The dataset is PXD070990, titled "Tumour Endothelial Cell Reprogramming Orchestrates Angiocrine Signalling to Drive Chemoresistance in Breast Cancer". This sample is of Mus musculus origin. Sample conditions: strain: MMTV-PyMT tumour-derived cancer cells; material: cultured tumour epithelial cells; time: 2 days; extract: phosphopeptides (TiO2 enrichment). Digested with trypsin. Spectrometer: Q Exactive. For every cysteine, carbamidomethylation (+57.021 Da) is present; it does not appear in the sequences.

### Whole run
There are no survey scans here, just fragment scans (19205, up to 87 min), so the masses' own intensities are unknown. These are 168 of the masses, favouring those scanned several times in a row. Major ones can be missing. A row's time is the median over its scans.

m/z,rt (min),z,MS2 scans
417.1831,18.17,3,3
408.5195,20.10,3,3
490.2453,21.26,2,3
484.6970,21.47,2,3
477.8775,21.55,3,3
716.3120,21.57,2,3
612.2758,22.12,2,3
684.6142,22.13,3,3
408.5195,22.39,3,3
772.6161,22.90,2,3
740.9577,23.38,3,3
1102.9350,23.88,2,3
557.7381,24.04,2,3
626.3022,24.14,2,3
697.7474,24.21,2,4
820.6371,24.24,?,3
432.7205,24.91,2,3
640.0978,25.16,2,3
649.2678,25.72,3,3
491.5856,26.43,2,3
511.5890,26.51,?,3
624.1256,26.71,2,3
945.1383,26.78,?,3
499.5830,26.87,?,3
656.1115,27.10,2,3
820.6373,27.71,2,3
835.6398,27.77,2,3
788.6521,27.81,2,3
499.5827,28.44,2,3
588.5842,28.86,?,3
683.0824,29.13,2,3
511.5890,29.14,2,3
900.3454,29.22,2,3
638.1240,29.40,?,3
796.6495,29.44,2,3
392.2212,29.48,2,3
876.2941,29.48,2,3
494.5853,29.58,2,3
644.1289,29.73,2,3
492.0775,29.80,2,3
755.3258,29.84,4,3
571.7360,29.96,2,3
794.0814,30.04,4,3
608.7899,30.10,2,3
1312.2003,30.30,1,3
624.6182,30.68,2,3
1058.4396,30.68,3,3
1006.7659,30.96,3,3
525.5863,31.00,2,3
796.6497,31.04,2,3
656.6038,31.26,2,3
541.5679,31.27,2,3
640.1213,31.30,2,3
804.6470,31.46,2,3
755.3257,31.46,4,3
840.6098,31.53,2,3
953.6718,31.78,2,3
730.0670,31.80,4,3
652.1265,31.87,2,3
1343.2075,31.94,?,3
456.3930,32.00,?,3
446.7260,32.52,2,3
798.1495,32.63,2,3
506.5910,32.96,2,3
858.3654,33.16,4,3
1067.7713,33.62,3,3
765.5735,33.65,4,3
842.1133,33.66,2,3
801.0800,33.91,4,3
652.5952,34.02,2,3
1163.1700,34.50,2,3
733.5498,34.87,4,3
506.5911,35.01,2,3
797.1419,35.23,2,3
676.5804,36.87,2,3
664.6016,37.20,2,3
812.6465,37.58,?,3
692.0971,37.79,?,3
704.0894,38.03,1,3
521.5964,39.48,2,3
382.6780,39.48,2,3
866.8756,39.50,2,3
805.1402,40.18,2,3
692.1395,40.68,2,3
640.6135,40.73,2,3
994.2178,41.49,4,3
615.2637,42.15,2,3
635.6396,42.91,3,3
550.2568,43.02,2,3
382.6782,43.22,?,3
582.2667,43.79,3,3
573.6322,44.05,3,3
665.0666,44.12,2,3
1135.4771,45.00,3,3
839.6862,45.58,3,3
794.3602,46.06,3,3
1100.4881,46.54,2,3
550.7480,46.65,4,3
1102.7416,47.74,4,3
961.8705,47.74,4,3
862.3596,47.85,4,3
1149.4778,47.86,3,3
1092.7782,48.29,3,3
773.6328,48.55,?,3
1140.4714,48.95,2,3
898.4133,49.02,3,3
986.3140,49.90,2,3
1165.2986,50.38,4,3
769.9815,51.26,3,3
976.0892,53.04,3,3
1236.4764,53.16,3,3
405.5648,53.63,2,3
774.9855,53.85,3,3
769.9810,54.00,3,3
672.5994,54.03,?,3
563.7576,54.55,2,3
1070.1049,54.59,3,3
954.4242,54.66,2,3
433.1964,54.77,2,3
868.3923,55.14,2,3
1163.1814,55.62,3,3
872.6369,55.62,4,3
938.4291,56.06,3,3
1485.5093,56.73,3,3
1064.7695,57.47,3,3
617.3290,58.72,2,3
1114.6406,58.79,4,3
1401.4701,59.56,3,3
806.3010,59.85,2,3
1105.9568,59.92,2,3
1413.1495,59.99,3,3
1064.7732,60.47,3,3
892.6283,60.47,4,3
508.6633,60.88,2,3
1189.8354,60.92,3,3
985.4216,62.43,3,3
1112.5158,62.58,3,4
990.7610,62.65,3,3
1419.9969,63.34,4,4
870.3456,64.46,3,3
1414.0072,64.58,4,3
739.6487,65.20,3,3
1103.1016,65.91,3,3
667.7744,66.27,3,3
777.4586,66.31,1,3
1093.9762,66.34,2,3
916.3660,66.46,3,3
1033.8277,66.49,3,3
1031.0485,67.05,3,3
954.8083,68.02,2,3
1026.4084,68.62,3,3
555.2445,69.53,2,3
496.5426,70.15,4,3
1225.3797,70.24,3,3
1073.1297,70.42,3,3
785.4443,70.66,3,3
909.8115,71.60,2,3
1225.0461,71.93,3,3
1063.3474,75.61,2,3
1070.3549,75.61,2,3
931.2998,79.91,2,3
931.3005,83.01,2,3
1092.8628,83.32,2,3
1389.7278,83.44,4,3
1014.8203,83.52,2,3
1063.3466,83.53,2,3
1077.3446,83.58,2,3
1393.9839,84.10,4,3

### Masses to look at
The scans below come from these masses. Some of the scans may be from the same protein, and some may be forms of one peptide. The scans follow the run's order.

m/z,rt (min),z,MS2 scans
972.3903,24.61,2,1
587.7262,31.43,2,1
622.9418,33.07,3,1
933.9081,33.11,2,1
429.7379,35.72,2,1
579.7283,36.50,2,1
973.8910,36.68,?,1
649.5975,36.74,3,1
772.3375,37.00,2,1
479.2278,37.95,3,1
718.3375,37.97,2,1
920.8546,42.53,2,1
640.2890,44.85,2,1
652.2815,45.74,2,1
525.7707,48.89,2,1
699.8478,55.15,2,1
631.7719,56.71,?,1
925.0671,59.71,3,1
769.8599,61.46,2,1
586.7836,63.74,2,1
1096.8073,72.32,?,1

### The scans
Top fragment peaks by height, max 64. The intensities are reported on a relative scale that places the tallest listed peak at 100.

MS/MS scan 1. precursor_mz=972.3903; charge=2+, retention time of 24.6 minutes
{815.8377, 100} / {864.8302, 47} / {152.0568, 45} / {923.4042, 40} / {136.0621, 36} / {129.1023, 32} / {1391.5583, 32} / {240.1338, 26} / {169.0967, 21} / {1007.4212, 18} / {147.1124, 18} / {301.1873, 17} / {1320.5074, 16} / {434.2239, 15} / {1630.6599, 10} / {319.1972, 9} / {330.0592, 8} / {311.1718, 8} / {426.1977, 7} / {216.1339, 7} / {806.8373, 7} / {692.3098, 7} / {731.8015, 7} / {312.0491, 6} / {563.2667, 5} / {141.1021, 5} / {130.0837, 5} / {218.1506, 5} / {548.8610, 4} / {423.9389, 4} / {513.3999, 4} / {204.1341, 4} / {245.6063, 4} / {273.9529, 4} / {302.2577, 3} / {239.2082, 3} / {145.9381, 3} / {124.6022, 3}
Candidates, best first:
  SKPAAADS(+79.97)EGEEEEDTAK	firm
Source protein: ATP-binding cassette sub-family F member 1 (Abcf1, Q5RL55)
Peak annotations: 129.1023 = y(1)-H2O+, 130.0837 = y(1)-NH3+, 141.1021 = int(PA-CO), 147.1124 = y(1)+, 169.0967 = int(PA), 216.1339 = b(2)+, 218.1506 = y(2)+, 240.1338 = int(PAA), 301.1873 = y(3)-H2O+, 311.1718 = int(PAAA), 319.1972 = y(3)+, 426.1977 = int(PAAAD), 434.2239 = y(4)+, 563.2667 = y(5)+, 692.3098 = y(6)+, 815.8377 = y(16)-H3PO4++, 864.8302 = y(16)++, 923.4042 = prec-H3PO4++, 1007.4212 = y(9)+, 1320.5074 = y(12)-H3PO4+, 1630.6599 = y(16)-H3PO4+

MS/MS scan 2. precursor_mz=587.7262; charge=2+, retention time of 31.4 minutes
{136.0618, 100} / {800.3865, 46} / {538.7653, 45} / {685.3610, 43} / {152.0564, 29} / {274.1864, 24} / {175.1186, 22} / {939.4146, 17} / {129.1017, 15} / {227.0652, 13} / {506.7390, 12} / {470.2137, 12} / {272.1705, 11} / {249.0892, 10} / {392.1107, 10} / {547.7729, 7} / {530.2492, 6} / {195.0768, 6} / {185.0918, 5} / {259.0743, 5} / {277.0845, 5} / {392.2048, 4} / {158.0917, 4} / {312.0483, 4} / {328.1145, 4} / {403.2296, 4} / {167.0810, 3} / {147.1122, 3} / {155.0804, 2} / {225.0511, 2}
Candidates, best first:
  M(+15.99)EDVS(+79.97)NEVR	firm
Source protein: Versican core protein (Vcan, E9PYH0)
Peak annotations: 158.0917 = y(1)-NH3+, 175.1186 = y(1)+, 249.0892 = a(2)+, 259.0743 = b(2)-H2O+, 274.1864 = y(2)+, 277.0845 = b(2)+, 328.1145 = b(3)-CH4SO+, 392.1107 = b(3)+, 403.2296 = y(3)+, 685.3610 = y(6)-H3PO4+, 800.3865 = y(7)-H3PO4+

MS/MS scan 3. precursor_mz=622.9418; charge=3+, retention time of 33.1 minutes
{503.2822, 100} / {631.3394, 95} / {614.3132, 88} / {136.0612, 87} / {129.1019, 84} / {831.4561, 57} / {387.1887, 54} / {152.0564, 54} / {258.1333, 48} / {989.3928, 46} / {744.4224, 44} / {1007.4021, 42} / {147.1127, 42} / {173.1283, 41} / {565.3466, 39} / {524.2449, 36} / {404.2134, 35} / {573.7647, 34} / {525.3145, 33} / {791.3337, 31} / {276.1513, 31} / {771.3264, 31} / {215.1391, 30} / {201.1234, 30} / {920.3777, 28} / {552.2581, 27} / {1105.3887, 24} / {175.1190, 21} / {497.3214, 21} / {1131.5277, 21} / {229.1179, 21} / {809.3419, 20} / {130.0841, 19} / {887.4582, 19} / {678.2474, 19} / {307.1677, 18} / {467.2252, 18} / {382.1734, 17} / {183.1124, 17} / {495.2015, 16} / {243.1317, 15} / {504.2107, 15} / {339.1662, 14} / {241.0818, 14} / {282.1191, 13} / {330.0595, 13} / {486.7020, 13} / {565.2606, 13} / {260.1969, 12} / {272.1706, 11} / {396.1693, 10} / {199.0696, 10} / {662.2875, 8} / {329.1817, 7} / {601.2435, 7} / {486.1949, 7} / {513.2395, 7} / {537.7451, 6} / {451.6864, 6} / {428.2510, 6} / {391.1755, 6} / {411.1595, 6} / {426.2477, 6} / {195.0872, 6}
Candidates, best first:
  LESHGSS(+79.97)EESLQVQEK	fair
  LESHGS(+79.97)SEESLQVQEK	speculative
The peaks do not settle the modification site.
Source protein: Versican core protein (Vcan, E9PYH0)
Peak annotations (top candidate): 129.1019 = y(1)-H2O+, 130.0841 = y(1)-NH3+, 147.1127 = y(1)+, 173.1283 = int(SL-CO), 183.1124 = int(SL-H2O), 195.0872 = int(HG), 201.1234 = int(SL), 215.1391 = a(2)+, 243.1317 = b(2)+, 276.1513 = y(2)+, 282.1191 = int(SHG), 307.1677 = y(5)-H2O++, 329.1817 = int(SLQ), 387.1887 = y(3)-NH3+, 404.2134 = y(3)+, 411.1595 = int(ESHG), 428.2510 = int(SLQV), 467.2252 = b(4)+, 503.2822 = y(4)+, 524.2449 = b(5)+, 614.3132 = y(5)-NH3+, 631.3394 = y(5)+, 744.4224 = y(6)+, 809.3419 = b(8)-H3PO4+, 831.4561 = y(7)+, 1105.3887 = b(10)-H2O+

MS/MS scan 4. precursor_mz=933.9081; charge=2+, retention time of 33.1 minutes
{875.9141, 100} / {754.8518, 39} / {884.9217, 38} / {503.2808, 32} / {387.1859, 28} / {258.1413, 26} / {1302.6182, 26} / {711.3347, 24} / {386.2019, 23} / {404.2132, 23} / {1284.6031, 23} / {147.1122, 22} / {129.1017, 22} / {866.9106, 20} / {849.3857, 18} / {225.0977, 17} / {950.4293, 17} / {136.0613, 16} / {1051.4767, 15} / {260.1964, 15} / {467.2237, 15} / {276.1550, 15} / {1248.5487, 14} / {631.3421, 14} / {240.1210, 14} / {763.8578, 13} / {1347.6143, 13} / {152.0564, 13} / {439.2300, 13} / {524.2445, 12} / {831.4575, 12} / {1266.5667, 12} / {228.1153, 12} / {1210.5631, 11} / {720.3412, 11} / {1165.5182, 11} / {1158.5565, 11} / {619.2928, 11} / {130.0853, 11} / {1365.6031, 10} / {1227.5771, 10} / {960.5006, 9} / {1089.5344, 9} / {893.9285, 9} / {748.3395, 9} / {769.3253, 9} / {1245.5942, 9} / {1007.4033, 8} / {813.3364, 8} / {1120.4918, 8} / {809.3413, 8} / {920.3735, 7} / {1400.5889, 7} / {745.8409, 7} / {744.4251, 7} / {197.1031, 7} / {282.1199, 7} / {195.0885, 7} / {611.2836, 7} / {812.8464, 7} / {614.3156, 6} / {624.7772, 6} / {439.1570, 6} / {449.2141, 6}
Candidates, best first:
  LESHGSS(+79.97)EESLQVQEK	good
  LESHGS(+79.97)SEESLQVQEK	speculative
The peaks do not settle the modification site.
Source protein: Versican core protein (Vcan, E9PYH0)
Peak annotations (top candidate): 129.1017 = y(1)-H2O+, 130.0853 = y(1)-NH3+, 147.1122 = y(1)+, 195.0885 = int(HG), 197.1031 = int(SH-CO), 225.0977 = int(SH), 258.1413 = y(2)-H2O+, 276.1550 = y(2)+, 282.1199 = int(SHG), 386.2019 = y(3)-H2O+, 387.1859 = y(3)-NH3+, 404.2132 = y(3)+, 439.2300 = a(4)+, 449.2141 = b(4)-H2O+, 467.2237 = b(4)+, 503.2808 = y(4)+, 524.2445 = b(5)+, 611.2836 = b(6)+, 614.3156 = y(5)-NH3+, 631.3421 = y(5)+, 720.3412 = y(13)-H3PO4++, 744.4251 = y(6)+, 763.8578 = y(14)-H3PO4++, 769.3253 = y(13)++, 809.3413 = b(8)-H3PO4+, 812.8464 = y(14)++, 831.4575 = y(7)+, 884.9217 = prec-H3PO4++, 960.5006 = y(8)+, 1089.5344 = y(9)+, 1158.5565 = y(10)-H3PO4+, 1245.5942 = y(11)-H3PO4+, 1266.5667 = b(12)-H3PO4+, 1302.6182 = y(12)-H3PO4+, 1400.5889 = y(12)+

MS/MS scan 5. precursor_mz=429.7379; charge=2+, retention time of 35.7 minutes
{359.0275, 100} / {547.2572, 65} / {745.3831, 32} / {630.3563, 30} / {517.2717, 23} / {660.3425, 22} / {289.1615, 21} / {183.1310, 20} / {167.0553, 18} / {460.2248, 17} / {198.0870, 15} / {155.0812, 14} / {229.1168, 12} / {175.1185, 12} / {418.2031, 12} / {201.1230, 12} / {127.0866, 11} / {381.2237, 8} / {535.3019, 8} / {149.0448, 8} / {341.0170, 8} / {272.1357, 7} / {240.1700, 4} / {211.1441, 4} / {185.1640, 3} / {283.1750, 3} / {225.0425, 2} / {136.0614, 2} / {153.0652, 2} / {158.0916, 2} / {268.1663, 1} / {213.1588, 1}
Candidates, best first:
  IDIVENR	firm
Source protein: Argininosuccinate synthase (Ass1, P16460)
Peak annotations: 158.0916 = y(1)-NH3+, 175.1185 = y(1)+, 201.1230 = a(2)+, 229.1168 = b(2)+, 272.1357 = y(2)-NH3+, 289.1615 = y(2)+, 418.2031 = y(3)+, 517.2717 = y(4)+, 630.3563 = y(5)+, 745.3831 = y(6)+

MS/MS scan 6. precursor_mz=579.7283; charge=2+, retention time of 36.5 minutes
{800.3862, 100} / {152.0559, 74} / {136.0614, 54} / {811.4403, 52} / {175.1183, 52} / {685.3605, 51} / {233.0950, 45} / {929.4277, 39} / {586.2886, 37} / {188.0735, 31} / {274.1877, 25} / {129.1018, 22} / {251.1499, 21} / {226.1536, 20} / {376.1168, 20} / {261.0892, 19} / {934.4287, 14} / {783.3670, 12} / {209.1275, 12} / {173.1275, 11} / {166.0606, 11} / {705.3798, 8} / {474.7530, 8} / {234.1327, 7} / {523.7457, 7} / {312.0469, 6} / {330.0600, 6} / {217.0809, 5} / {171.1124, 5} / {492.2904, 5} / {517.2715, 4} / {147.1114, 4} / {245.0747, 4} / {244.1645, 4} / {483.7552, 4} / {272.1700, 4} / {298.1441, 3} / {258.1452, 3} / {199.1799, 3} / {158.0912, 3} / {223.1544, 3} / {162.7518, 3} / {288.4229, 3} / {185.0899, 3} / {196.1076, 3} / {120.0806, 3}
Compared with scan 2, this peptide measures about 16.00 Da lighter. The peaks in common include scan 2's y(1)+ and y(2)+. Moved by the same mass: that scan's b(2)+ to 261.0892, b(3)+ to 376.1168.
Candidates, best first:
  MEDVS(+79.97)NEVR	firm
Source protein: Versican core protein (Vcan, E9PYH0)
Peak annotations: 158.0912 = y(1)-NH3+, 175.1183 = y(1)+, 217.0809 = int(ED-CO), 233.0950 = a(2)+, 245.0747 = int(ED), 261.0892 = b(2)+, 274.1877 = y(2)+, 376.1168 = b(3)+, 517.2715 = y(4)+, 586.2886 = y(5)-H3PO4+, 685.3605 = y(6)-H3PO4+, 800.3862 = y(7)-H3PO4+, 929.4277 = y(8)-H3PO4+

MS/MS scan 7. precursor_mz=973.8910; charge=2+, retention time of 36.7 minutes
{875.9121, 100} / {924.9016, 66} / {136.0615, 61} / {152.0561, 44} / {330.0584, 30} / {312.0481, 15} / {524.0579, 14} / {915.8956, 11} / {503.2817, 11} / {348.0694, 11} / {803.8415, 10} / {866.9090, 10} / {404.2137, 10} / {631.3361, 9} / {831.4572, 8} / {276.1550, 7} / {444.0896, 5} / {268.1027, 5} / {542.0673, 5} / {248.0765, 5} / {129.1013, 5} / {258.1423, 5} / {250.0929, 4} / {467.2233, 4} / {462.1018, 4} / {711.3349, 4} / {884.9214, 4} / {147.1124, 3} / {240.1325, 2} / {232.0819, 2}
Relative to scan 4, this peptide measures about 79.97 Da heavier. The peaks in common include scan 4's b(4)+, y(1)+, y(2)+, y(3)+, y(4)+, y(5)+ and y(7)+.
Candidates, best first:
  LESHGS(+79.97)S(+79.97)EESLQVQEK	fair
  LES(+79.97)HGSS(+79.97)EESLQVQEK	speculative
  LES(+79.97)HGS(+79.97)SEESLQVQEK	speculative
  LESHGS(+79.97)SEES(+79.97)LQVQEK	speculative
The peaks do not settle the modification site.
Source protein: Versican core protein (Vcan, E9PYH0)
Peak annotations (top candidate): 129.1013 = y(1)-H2O+, 147.1124 = y(1)+, 258.1423 = y(2)-H2O+, 276.1550 = y(2)+, 404.2137 = y(3)+, 467.2233 = b(4)+, 503.2817 = y(4)+, 631.3361 = y(5)+, 803.8415 = y(14)-H3PO4++, 831.4572 = y(7)+, 924.9016 = prec-H3PO4++

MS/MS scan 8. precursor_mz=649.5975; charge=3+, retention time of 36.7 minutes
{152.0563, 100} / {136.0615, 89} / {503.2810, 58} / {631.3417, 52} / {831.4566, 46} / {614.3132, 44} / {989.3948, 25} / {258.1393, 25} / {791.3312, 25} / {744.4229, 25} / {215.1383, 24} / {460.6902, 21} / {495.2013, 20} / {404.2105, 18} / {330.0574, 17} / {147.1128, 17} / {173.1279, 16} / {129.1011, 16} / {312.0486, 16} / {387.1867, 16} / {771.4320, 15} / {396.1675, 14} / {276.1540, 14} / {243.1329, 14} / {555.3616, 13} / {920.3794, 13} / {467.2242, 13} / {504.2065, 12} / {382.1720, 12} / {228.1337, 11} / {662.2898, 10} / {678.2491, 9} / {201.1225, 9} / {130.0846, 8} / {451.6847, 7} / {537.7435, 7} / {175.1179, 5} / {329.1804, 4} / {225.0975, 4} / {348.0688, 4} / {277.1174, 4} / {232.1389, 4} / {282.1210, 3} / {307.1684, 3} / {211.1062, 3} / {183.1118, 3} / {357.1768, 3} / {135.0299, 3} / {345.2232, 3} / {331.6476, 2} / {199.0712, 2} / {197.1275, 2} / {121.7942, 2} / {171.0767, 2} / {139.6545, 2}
Relative to scan 4, the neutral mass is about 79.97 Da heavier. The peaks in common include that scan's b(4)+, y(1)+, y(2)+, y(3)+, y(4)+, y(5)+, y(6)+ and y(7)+.
Candidates, best first:
  LESHGS(+79.97)S(+79.97)EESLQVQEK	fair
  LES(+79.97)HGSS(+79.97)EESLQVQEK	speculative
  LES(+79.97)HGS(+79.97)SEESLQVQEK	speculative
The peaks do not settle the modification site.
Source protein: Versican core protein (Vcan, E9PYH0)
Peak annotations (top candidate): 129.1011 = y(1)-H2O+, 130.0846 = y(1)-NH3+, 147.1128 = y(1)+, 215.1383 = a(2)+, 243.1329 = b(2)+, 276.1540 = y(2)+, 282.1210 = int(SHG), 307.1684 = y(5)-H2O++, 329.1804 = int(SLQ), 357.1768 = int(VQE), 387.1867 = y(3)-NH3+, 404.2105 = y(3)+, 467.2242 = b(4)+, 503.2810 = y(4)+, 614.3132 = y(5)-NH3+, 631.3417 = y(5)+, 744.4229 = y(6)+, 831.4566 = y(7)+

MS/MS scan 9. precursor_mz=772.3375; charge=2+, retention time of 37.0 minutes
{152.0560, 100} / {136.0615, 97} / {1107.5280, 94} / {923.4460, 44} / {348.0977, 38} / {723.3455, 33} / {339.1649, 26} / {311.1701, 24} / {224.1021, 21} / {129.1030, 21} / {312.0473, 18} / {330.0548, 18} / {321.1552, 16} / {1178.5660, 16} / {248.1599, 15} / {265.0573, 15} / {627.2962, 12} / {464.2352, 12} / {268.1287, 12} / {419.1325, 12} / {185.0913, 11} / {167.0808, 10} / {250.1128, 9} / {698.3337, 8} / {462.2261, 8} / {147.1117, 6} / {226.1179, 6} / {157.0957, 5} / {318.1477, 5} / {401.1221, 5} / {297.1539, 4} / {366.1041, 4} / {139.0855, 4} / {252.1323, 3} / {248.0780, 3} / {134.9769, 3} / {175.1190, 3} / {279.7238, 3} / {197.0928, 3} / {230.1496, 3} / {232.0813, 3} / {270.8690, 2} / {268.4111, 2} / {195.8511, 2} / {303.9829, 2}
Candidates, best first:
  S(+79.97)PTAPSPQAYSETK	firm
Source protein: Cingulin-like protein 1 (Cgnl1, Q6AW69)
Peak annotations: 129.1030 = y(1)-H2O+, 147.1117 = y(1)+, 157.0957 = int(PS-CO), 167.0808 = b(2)-H3PO4+, 185.0913 = int(PS), 226.1179 = int(PQ), 230.1496 = y(2)-H2O+, 248.1599 = y(2)+, 265.0573 = b(2)+, 268.1287 = b(3)-H3PO4+, 297.1539 = int(PQA), 339.1649 = b(4)-H3PO4+, 348.0977 = b(3)-H2O+, 366.1041 = b(3)+, 419.1325 = b(4)-H2O+, 462.2261 = y(8)++, 464.2352 = y(4)+, 627.2962 = y(5)+, 698.3337 = y(6)+, 723.3455 = prec-H3PO4++, 923.4460 = y(8)+, 1107.5280 = y(10)+, 1178.5660 = y(11)+

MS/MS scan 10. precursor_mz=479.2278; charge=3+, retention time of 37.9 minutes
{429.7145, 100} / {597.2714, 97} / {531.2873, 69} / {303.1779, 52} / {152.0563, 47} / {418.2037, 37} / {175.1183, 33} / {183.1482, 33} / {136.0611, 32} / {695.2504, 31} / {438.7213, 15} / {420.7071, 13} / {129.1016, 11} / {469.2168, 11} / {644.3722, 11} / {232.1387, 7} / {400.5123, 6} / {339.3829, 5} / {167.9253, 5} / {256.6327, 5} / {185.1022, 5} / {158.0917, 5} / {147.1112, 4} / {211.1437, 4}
Candidates, best first:
  RQDS(+79.97)AGPILDGAR	firm
Source protein: Cingulin-like protein 1 (Cgnl1, Q6AW69)
Peak annotations: 158.0917 = y(1)-NH3+, 175.1183 = y(1)+, 183.1482 = int(PI-CO), 211.1437 = int(PI), 303.1779 = y(3)+, 418.2037 = y(4)+, 469.2168 = b(4)-H3PO4+, 531.2873 = y(5)+, 597.2714 = b(6)-H3PO4+, 644.3722 = y(6)+, 695.2504 = b(6)+

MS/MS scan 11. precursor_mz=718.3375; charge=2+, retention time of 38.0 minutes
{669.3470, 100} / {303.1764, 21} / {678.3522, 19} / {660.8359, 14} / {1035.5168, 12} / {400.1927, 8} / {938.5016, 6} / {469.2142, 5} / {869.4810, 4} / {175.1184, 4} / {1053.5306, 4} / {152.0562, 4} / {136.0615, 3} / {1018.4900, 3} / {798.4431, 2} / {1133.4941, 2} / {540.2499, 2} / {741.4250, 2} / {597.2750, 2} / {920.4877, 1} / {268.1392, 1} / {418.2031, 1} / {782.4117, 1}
The same neutral mass as scan 10, in a different charge state and at about the same time. The peaks in common include scan 10's y(1)+, y(3)+ and y(4)+.
Candidates, best first:
  RQDS(+79.97)AGPILDGAR	firm
Source protein: Cingulin-like protein 1 (Cgnl1, Q6AW69)
Peak annotations: 175.1184 = y(1)+, 268.1392 = b(2)-NH3+, 303.1764 = y(3)+, 400.1927 = b(3)+, 418.2031 = y(4)+, 469.2142 = b(4)-H3PO4+, 540.2499 = b(5)-H3PO4+, 597.2750 = b(6)-H3PO4+, 669.3470 = prec-H3PO4++, 741.4250 = y(7)+, 798.4431 = y(8)+, 869.4810 = y(9)+, 920.4877 = b(9)-H3PO4+, 938.5016 = y(10)-H3PO4+, 1035.5168 = b(10)-H3PO4+, 1053.5306 = y(11)-H3PO4+, 1133.4941 = b(10)+

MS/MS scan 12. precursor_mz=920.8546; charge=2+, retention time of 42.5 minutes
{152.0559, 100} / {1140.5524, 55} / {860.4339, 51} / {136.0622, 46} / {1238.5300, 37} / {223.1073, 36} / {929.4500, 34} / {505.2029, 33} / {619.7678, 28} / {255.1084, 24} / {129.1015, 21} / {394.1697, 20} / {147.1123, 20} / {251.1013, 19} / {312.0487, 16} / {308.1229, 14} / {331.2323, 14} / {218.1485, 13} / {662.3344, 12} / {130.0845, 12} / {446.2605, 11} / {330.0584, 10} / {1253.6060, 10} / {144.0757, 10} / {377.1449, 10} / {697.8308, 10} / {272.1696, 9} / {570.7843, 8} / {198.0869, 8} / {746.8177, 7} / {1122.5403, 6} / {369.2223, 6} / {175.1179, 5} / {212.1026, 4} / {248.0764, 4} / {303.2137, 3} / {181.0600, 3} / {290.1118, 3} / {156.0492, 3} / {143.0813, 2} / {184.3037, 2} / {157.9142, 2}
Candidates, best first:
  SYGS(+79.97)QPNS(+79.97)PTSEDLAK	firm
Source protein: Cingulin-like protein 1 (Cgnl1, Q6AW69)
Peak annotations: 129.1015 = y(1)-H2O+, 130.0845 = y(1)-NH3+, 147.1123 = y(1)+, 212.1026 = int(PN), 218.1485 = y(2)+, 223.1073 = a(2)+, 251.1013 = b(2)+, 290.1118 = b(3)-H2O+, 308.1229 = b(3)+, 331.2323 = y(3)+, 377.1449 = b(4)-H3PO4+, 446.2605 = y(4)+, 505.2029 = b(5)-H3PO4+, 570.7843 = y(11)-H3PO4++, 619.7678 = y(11)++, 662.3344 = y(6)+, 746.8177 = y(14)-H3PO4++, 860.4339 = y(8)+, 929.4500 = y(9)-H3PO4+, 1140.5524 = y(11)-H3PO4+, 1238.5300 = y(11)+

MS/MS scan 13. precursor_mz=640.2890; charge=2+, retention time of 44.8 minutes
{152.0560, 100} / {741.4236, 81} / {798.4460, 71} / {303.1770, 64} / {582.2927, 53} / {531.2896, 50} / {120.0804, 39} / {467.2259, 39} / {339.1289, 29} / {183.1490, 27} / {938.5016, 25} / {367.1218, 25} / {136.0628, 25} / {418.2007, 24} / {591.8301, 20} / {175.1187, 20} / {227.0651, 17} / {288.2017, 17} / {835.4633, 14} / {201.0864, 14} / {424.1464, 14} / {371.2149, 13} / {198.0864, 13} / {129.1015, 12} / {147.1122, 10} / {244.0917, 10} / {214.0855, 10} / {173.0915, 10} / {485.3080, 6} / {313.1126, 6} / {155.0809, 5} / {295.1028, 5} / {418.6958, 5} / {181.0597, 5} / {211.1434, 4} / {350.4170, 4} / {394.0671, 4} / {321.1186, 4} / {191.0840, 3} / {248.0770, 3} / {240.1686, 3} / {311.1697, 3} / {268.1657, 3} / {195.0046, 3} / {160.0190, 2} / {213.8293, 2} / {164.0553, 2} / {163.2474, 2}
Relative to scan 11, this peptide measures about 156.10 Da lighter. Shared peaks include scan 11's y(1)+, y(3)+, y(4)+, y(7)+ and y(8)+. Moved by the same mass: that scan's b(3)+ to 244.0917 (b(2)+ here).
Candidates, best first:
  QDS(+79.97)AGPILDGAR	firm
Source protein: Cingulin-like protein 1 (Cgnl1, Q6AW69)
Peak annotations: 155.0809 = int(GP), 175.1187 = y(1)+, 183.1490 = int(PI-CO), 211.1434 = int(PI), 227.0651 = b(2)-NH3+, 244.0917 = b(2)+, 268.1657 = int(GPI), 303.1770 = y(3)+, 313.1126 = b(3)-H3PO4+, 371.2149 = y(7)++, 394.0671 = b(3)-NH3+, 418.2007 = y(4)+, 531.2896 = y(5)+, 741.4236 = y(7)+, 798.4460 = y(8)+, 938.5016 = y(10)-H3PO4+

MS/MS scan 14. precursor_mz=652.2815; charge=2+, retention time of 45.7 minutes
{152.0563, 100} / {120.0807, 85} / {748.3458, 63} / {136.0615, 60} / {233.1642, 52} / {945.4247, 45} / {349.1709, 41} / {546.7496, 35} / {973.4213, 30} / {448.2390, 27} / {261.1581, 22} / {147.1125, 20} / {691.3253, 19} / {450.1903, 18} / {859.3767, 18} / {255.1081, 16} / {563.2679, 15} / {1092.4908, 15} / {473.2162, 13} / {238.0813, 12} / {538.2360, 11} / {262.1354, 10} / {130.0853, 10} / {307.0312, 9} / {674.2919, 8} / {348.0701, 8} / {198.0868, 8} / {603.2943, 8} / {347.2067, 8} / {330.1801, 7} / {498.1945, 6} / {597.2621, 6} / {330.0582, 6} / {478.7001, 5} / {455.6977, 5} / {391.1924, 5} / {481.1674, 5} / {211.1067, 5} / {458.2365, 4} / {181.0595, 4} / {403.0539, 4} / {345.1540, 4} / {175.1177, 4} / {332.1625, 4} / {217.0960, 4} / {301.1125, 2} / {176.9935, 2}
Candidates, best first:
  LFS(+79.97)QGQDVSDK	firm
Source protein: Afadin (Afdn, Q9QZQ1)
Peak annotations: 120.0807 = Imm-F, 130.0853 = y(1)-NH3+, 147.1125 = y(1)+, 233.1642 = a(2)+, 261.1581 = b(2)+, 301.1125 = int(GQD), 330.1801 = b(3)-H3PO4+, 349.1709 = y(3)+, 448.2390 = y(4)+, 458.2365 = b(4)-H3PO4+, 473.2162 = y(9)-H3PO4++, 546.7496 = y(10)-H3PO4++, 563.2679 = y(5)+, 603.2943 = prec-H3PO4++, 674.2919 = y(6)-NH3+, 691.3253 = y(6)+, 748.3458 = y(7)+, 859.3767 = y(8)-NH3+, 945.4247 = y(9)-H3PO4+, 1092.4908 = y(10)-H3PO4+

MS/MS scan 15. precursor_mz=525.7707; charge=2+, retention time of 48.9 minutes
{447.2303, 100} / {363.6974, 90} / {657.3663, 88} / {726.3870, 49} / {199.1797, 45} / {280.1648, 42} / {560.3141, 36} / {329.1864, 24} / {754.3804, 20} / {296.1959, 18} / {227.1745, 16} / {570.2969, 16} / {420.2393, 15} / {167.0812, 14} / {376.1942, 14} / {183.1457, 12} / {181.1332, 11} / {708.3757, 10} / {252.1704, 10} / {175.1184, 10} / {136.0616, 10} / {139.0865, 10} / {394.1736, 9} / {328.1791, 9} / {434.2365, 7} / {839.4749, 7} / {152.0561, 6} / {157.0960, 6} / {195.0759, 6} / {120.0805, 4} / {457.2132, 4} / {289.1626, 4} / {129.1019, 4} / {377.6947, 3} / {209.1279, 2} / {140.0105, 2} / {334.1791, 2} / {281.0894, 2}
Candidates, best first:
  LLS(+79.97)PIASNR	firm
Source protein: Ribonucleoprotein PTB-binding 1 (Raver1, Q9CW46)
Peak annotations: 175.1184 = y(1)+, 199.1797 = a(2)+, 227.1745 = b(2)+, 281.0894 = int(LS(+79.97)), 289.1626 = y(2)+, 296.1959 = b(3)-H3PO4+, 329.1864 = y(6)++, 363.6974 = y(7)-H3PO4++, 376.1942 = y(3)+, 394.1736 = b(3)+, 420.2393 = y(8)-H3PO4++, 447.2303 = y(4)+, 560.3141 = y(5)+, 657.3663 = y(6)+, 726.3870 = y(7)-H3PO4+, 839.4749 = y(8)-H3PO4+

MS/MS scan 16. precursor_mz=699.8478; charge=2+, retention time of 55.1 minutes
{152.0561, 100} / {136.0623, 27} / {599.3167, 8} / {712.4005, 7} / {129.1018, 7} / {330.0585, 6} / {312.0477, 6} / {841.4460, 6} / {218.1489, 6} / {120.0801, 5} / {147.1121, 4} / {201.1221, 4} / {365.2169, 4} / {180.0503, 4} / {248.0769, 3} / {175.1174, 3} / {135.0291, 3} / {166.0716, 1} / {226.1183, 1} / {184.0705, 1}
Candidates, best first:
  LDNNTELSFFAK	firm
Source protein: Isocitrate dehydrogenase [NADP] cytoplasmic (Idh1, O88844)
Peak annotations: 120.0801 = Imm-F, 129.1018 = y(1)-H2O+, 147.1121 = y(1)+, 201.1221 = a(2)+, 218.1489 = y(2)+, 365.2169 = y(3)+, 599.3167 = y(5)+, 712.4005 = y(6)+, 841.4460 = y(7)+

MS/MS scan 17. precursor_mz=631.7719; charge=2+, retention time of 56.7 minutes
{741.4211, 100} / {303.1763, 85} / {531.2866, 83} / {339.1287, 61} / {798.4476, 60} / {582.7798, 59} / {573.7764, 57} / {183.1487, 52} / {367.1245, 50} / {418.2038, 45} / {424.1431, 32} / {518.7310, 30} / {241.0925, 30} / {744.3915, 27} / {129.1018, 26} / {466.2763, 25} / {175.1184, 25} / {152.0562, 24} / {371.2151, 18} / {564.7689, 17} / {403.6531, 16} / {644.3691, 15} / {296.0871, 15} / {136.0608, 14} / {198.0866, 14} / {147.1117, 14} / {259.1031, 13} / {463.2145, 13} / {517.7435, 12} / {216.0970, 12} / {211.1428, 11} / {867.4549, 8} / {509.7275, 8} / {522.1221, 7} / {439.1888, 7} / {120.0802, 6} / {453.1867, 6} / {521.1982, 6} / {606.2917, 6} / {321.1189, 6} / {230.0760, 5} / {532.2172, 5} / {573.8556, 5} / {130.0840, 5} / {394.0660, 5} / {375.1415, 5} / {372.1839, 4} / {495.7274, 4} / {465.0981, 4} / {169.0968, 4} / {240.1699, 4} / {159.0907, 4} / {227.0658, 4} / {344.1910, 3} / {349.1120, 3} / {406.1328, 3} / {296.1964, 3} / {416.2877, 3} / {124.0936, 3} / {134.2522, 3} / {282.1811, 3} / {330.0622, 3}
Relative to scan 13, this peptide measures about 17.03 Da lighter. Recurring here: scan 13's y(1)+, y(3)+, y(4)+, y(5)+, y(7)+, y(7)++ and y(8)+.
Candidates, best first:
  (-17.03)-QDS(+79.97)AGPILDGAR	firm
Source protein: Cingulin-like protein 1 (Cgnl1, Q6AW69)
Peak annotations: 175.1184 = y(1)+, 183.1487 = int(PI-CO), 211.1428 = int(PI), 227.0658 = b(2)+, 296.0871 = b(3)-H3PO4+, 303.1763 = y(3)+, 367.1245 = b(4)-H3PO4+, 371.2151 = y(7)++, 394.0660 = b(3)+, 418.2038 = y(4)+, 424.1431 = b(5)-H3PO4+, 465.0981 = b(4)+, 521.1982 = b(6)-H3PO4+, 522.1221 = b(5)+, 531.2866 = y(5)+, 582.7798 = prec-H3PO4++, 644.3691 = y(6)+, 741.4211 = y(7)+, 798.4476 = y(8)+

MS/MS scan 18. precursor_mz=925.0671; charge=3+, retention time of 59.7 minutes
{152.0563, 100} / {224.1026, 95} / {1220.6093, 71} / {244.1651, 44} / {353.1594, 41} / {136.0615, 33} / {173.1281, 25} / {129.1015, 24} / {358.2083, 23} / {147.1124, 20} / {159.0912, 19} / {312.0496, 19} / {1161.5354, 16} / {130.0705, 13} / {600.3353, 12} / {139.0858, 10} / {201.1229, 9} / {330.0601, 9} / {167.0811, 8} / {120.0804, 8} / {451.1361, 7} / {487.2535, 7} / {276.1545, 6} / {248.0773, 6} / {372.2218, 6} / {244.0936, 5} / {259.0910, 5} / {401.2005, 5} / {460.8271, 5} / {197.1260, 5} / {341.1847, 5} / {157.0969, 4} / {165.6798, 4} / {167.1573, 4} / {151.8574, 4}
Candidates, best first:
  S(+79.97)PWSM(+15.99)DENLM(+15.99)HISYEAGILENPK	good
Source protein: Argininosuccinate synthase (Ass1, P16460)
Peak annotations: 129.1015 = y(1)-H2O+, 147.1124 = y(1)+, 159.0912 = Imm-W, 167.0811 = b(2)-H3PO4+, 244.1651 = y(2)+, 341.1847 = y(3)-NH3+, 353.1594 = b(3)-H3PO4+, 358.2083 = y(3)+, 451.1361 = b(3)+, 487.2535 = y(4)+, 600.3353 = y(5)+, 1220.6093 = y(11)+

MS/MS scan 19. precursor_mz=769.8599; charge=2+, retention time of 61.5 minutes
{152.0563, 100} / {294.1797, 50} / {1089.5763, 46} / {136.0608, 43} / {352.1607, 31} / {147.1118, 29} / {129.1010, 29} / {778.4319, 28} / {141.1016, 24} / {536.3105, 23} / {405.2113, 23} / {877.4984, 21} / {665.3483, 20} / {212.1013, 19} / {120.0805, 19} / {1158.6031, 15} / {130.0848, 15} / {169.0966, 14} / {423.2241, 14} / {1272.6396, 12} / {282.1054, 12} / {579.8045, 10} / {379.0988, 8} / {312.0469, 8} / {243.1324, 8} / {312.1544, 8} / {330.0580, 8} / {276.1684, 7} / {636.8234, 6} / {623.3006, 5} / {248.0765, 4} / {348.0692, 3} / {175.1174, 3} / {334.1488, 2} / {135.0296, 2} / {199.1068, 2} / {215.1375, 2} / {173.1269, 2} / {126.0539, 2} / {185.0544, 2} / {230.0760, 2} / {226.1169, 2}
Candidates, best first:
  APNS(+79.97)PDVLEIEFK	firm
Source protein: Argininosuccinate synthase (Ass1, P16460)
Peak annotations: 120.0805 = Imm-F, 129.1010 = y(1)-H2O+, 130.0848 = y(1)-NH3+, 141.1016 = a(2)+, 147.1118 = y(1)+, 169.0966 = b(2)+, 212.1013 = int(PN), 215.1375 = int(LE-CO), 243.1324 = int(LE), 276.1684 = y(2)-H2O+, 294.1797 = y(2)+, 312.1544 = int(PDV), 352.1607 = b(4)-H3PO4+, 379.0988 = int(PNS(+79.97)), 405.2113 = y(3)-H2O+, 423.2241 = y(3)+, 536.3105 = y(4)+, 579.8045 = y(10)-H3PO4++, 636.8234 = y(11)-H3PO4++, 665.3483 = y(5)+, 778.4319 = y(6)+, 877.4984 = y(7)+, 1089.5763 = y(9)+, 1158.6031 = y(10)-H3PO4+, 1272.6396 = y(11)-H3PO4+

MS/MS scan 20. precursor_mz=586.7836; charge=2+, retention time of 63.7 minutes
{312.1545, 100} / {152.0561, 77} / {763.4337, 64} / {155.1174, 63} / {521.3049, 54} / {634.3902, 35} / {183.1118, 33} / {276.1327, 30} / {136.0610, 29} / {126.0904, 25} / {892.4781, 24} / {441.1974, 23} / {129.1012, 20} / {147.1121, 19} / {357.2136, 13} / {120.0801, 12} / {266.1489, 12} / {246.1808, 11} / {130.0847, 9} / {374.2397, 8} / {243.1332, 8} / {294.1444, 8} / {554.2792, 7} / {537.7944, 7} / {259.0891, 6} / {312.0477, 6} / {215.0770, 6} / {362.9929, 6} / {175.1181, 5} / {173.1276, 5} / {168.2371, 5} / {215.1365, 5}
Candidates, best first:
  S(+79.97)LEELFQVK	firm
Source protein: Cingulin-like protein 1 (Cgnl1, Q6AW69)
Peak annotations: 120.0801 = Imm-F, 129.1012 = y(1)-H2O+, 130.0847 = y(1)-NH3+, 147.1121 = y(1)+, 183.1118 = b(2)-H3PO4+, 215.1365 = int(LE-CO), 243.1332 = int(LE), 246.1808 = y(2)+, 276.1327 = int(FQ), 312.1545 = b(3)-H3PO4+, 357.2136 = y(3)-NH3+, 374.2397 = y(3)+, 441.1974 = b(4)-H3PO4+, 521.3049 = y(4)+, 537.7944 = prec-H3PO4++, 554.2792 = b(5)-H3PO4+, 634.3902 = y(5)+, 763.4337 = y(6)+, 892.4781 = y(7)+

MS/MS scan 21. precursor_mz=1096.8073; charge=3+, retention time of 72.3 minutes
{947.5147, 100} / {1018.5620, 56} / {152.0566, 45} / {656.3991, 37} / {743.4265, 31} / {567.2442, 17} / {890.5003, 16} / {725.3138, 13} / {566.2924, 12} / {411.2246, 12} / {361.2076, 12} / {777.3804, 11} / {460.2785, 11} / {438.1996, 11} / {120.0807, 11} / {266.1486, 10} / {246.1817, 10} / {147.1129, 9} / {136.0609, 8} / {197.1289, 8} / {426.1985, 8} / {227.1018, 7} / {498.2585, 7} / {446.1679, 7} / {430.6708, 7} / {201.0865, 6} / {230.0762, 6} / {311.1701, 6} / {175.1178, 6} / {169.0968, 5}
Candidates, best first:
  SAPPAGDEPLAETES(+79.97)ES(+79.97)EAELAGFSPVVDVK	tentative
  SAPPAGDEPLAET(+79.97)ESES(+79.97)EAELAGFSPVVDVK	speculative
  SAPPAGDEPLAET(+79.97)ES(+79.97)ESEAELAGFSPVVDVK	speculative
The peaks do not settle the modification site.
Source protein: Reticulophagy regulator 2 (Retreg2, Q6NS82)
Peak annotations (top candidate): 120.0807 = Imm-F, 147.1129 = y(1)+, 169.0968 = int(AP), 197.1289 = int(PV), 201.0865 = int(AE), 227.1018 = int(EP), 246.1817 = y(2)+, 266.1486 = int(APP), 361.2076 = y(3)+, 411.2246 = int(EPLA), 438.1996 = int(PPAGD), 460.2785 = y(4)+, 567.2442 = int(PPAGDE), 656.3991 = y(6)+, 725.3138 = b(8)+, 743.4265 = y(7)+, 890.5003 = y(8)+, 947.5147 = y(9)+, 1018.5620 = y(10)+

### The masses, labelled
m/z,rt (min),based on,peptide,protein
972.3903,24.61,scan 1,SKPAAADS(+79.97)EGEEEEDTAK,Abcf1
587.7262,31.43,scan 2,M(+15.99)EDVS(+79.97)NEVR,Vcan
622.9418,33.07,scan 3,LESHGSS(+79.97)EESLQVQEK (site uncertain),Vcan
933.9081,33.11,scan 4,LESHGSS(+79.97)EESLQVQEK (site uncertain),Vcan
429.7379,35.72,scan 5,IDIVENR,Ass1
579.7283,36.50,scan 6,MEDVS(+79.97)NEVR,Vcan
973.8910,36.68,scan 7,LESHGS(+79.97)S(+79.97)EESLQVQEK (site uncertain),Vcan
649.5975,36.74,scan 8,LESHGS(+79.97)S(+79.97)EESLQVQEK (site uncertain),Vcan
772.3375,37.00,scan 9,S(+79.97)PTAPSPQAYSETK,Cgnl1
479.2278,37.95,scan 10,RQDS(+79.97)AGPILDGAR,Cgnl1
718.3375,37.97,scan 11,RQDS(+79.97)AGPILDGAR,Cgnl1
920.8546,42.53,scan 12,SYGS(+79.97)QPNS(+79.97)PTSEDLAK,Cgnl1
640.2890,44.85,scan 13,QDS(+79.97)AGPILDGAR,Cgnl1
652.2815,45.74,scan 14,LFS(+79.97)QGQDVSDK,Afdn
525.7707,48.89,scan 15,LLS(+79.97)PIASNR,Raver1
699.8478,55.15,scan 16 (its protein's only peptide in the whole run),LDNNTELSFFAK,Idh1 (rests on one peptide)
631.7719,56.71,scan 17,(-17.03)-QDS(+79.97)AGPILDGAR,Cgnl1
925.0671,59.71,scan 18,S(+79.97)PWSM(+15.99)DENLM(+15.99)HISYEAGILENPK,Ass1
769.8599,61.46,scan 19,APNS(+79.97)PDVLEIEFK,Ass1
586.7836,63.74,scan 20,S(+79.97)LEELFQVK,Cgnl1
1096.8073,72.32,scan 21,SAPPAGDEPLAETES(+79.97)ES(+79.97)EAELAGFSPVVDVK (site uncertain),Retreg2

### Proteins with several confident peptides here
- Scans 2, 3, 4, 6, 7 and 8: 2 peptides of Versican core protein (Vcan, E9PYH0). These scans cover residues 2277-2285 and 2576-2591 of its 3354 residues.
- Scans 5, 18 and 19: 3 peptides of Argininosuccinate synthase (Ass1, P16460). These scans cover residues 177-199, 216-228 and 266-272 of its 412 residues.
- Scans 9, 10, 11, 12, 13, 17 and 20: 5 peptides of Cingulin-like protein 1 (Cgnl1, Q6AW69). These scans cover residues 196-211, 257-270, 281-293 and 678-686 of its 1297 residues.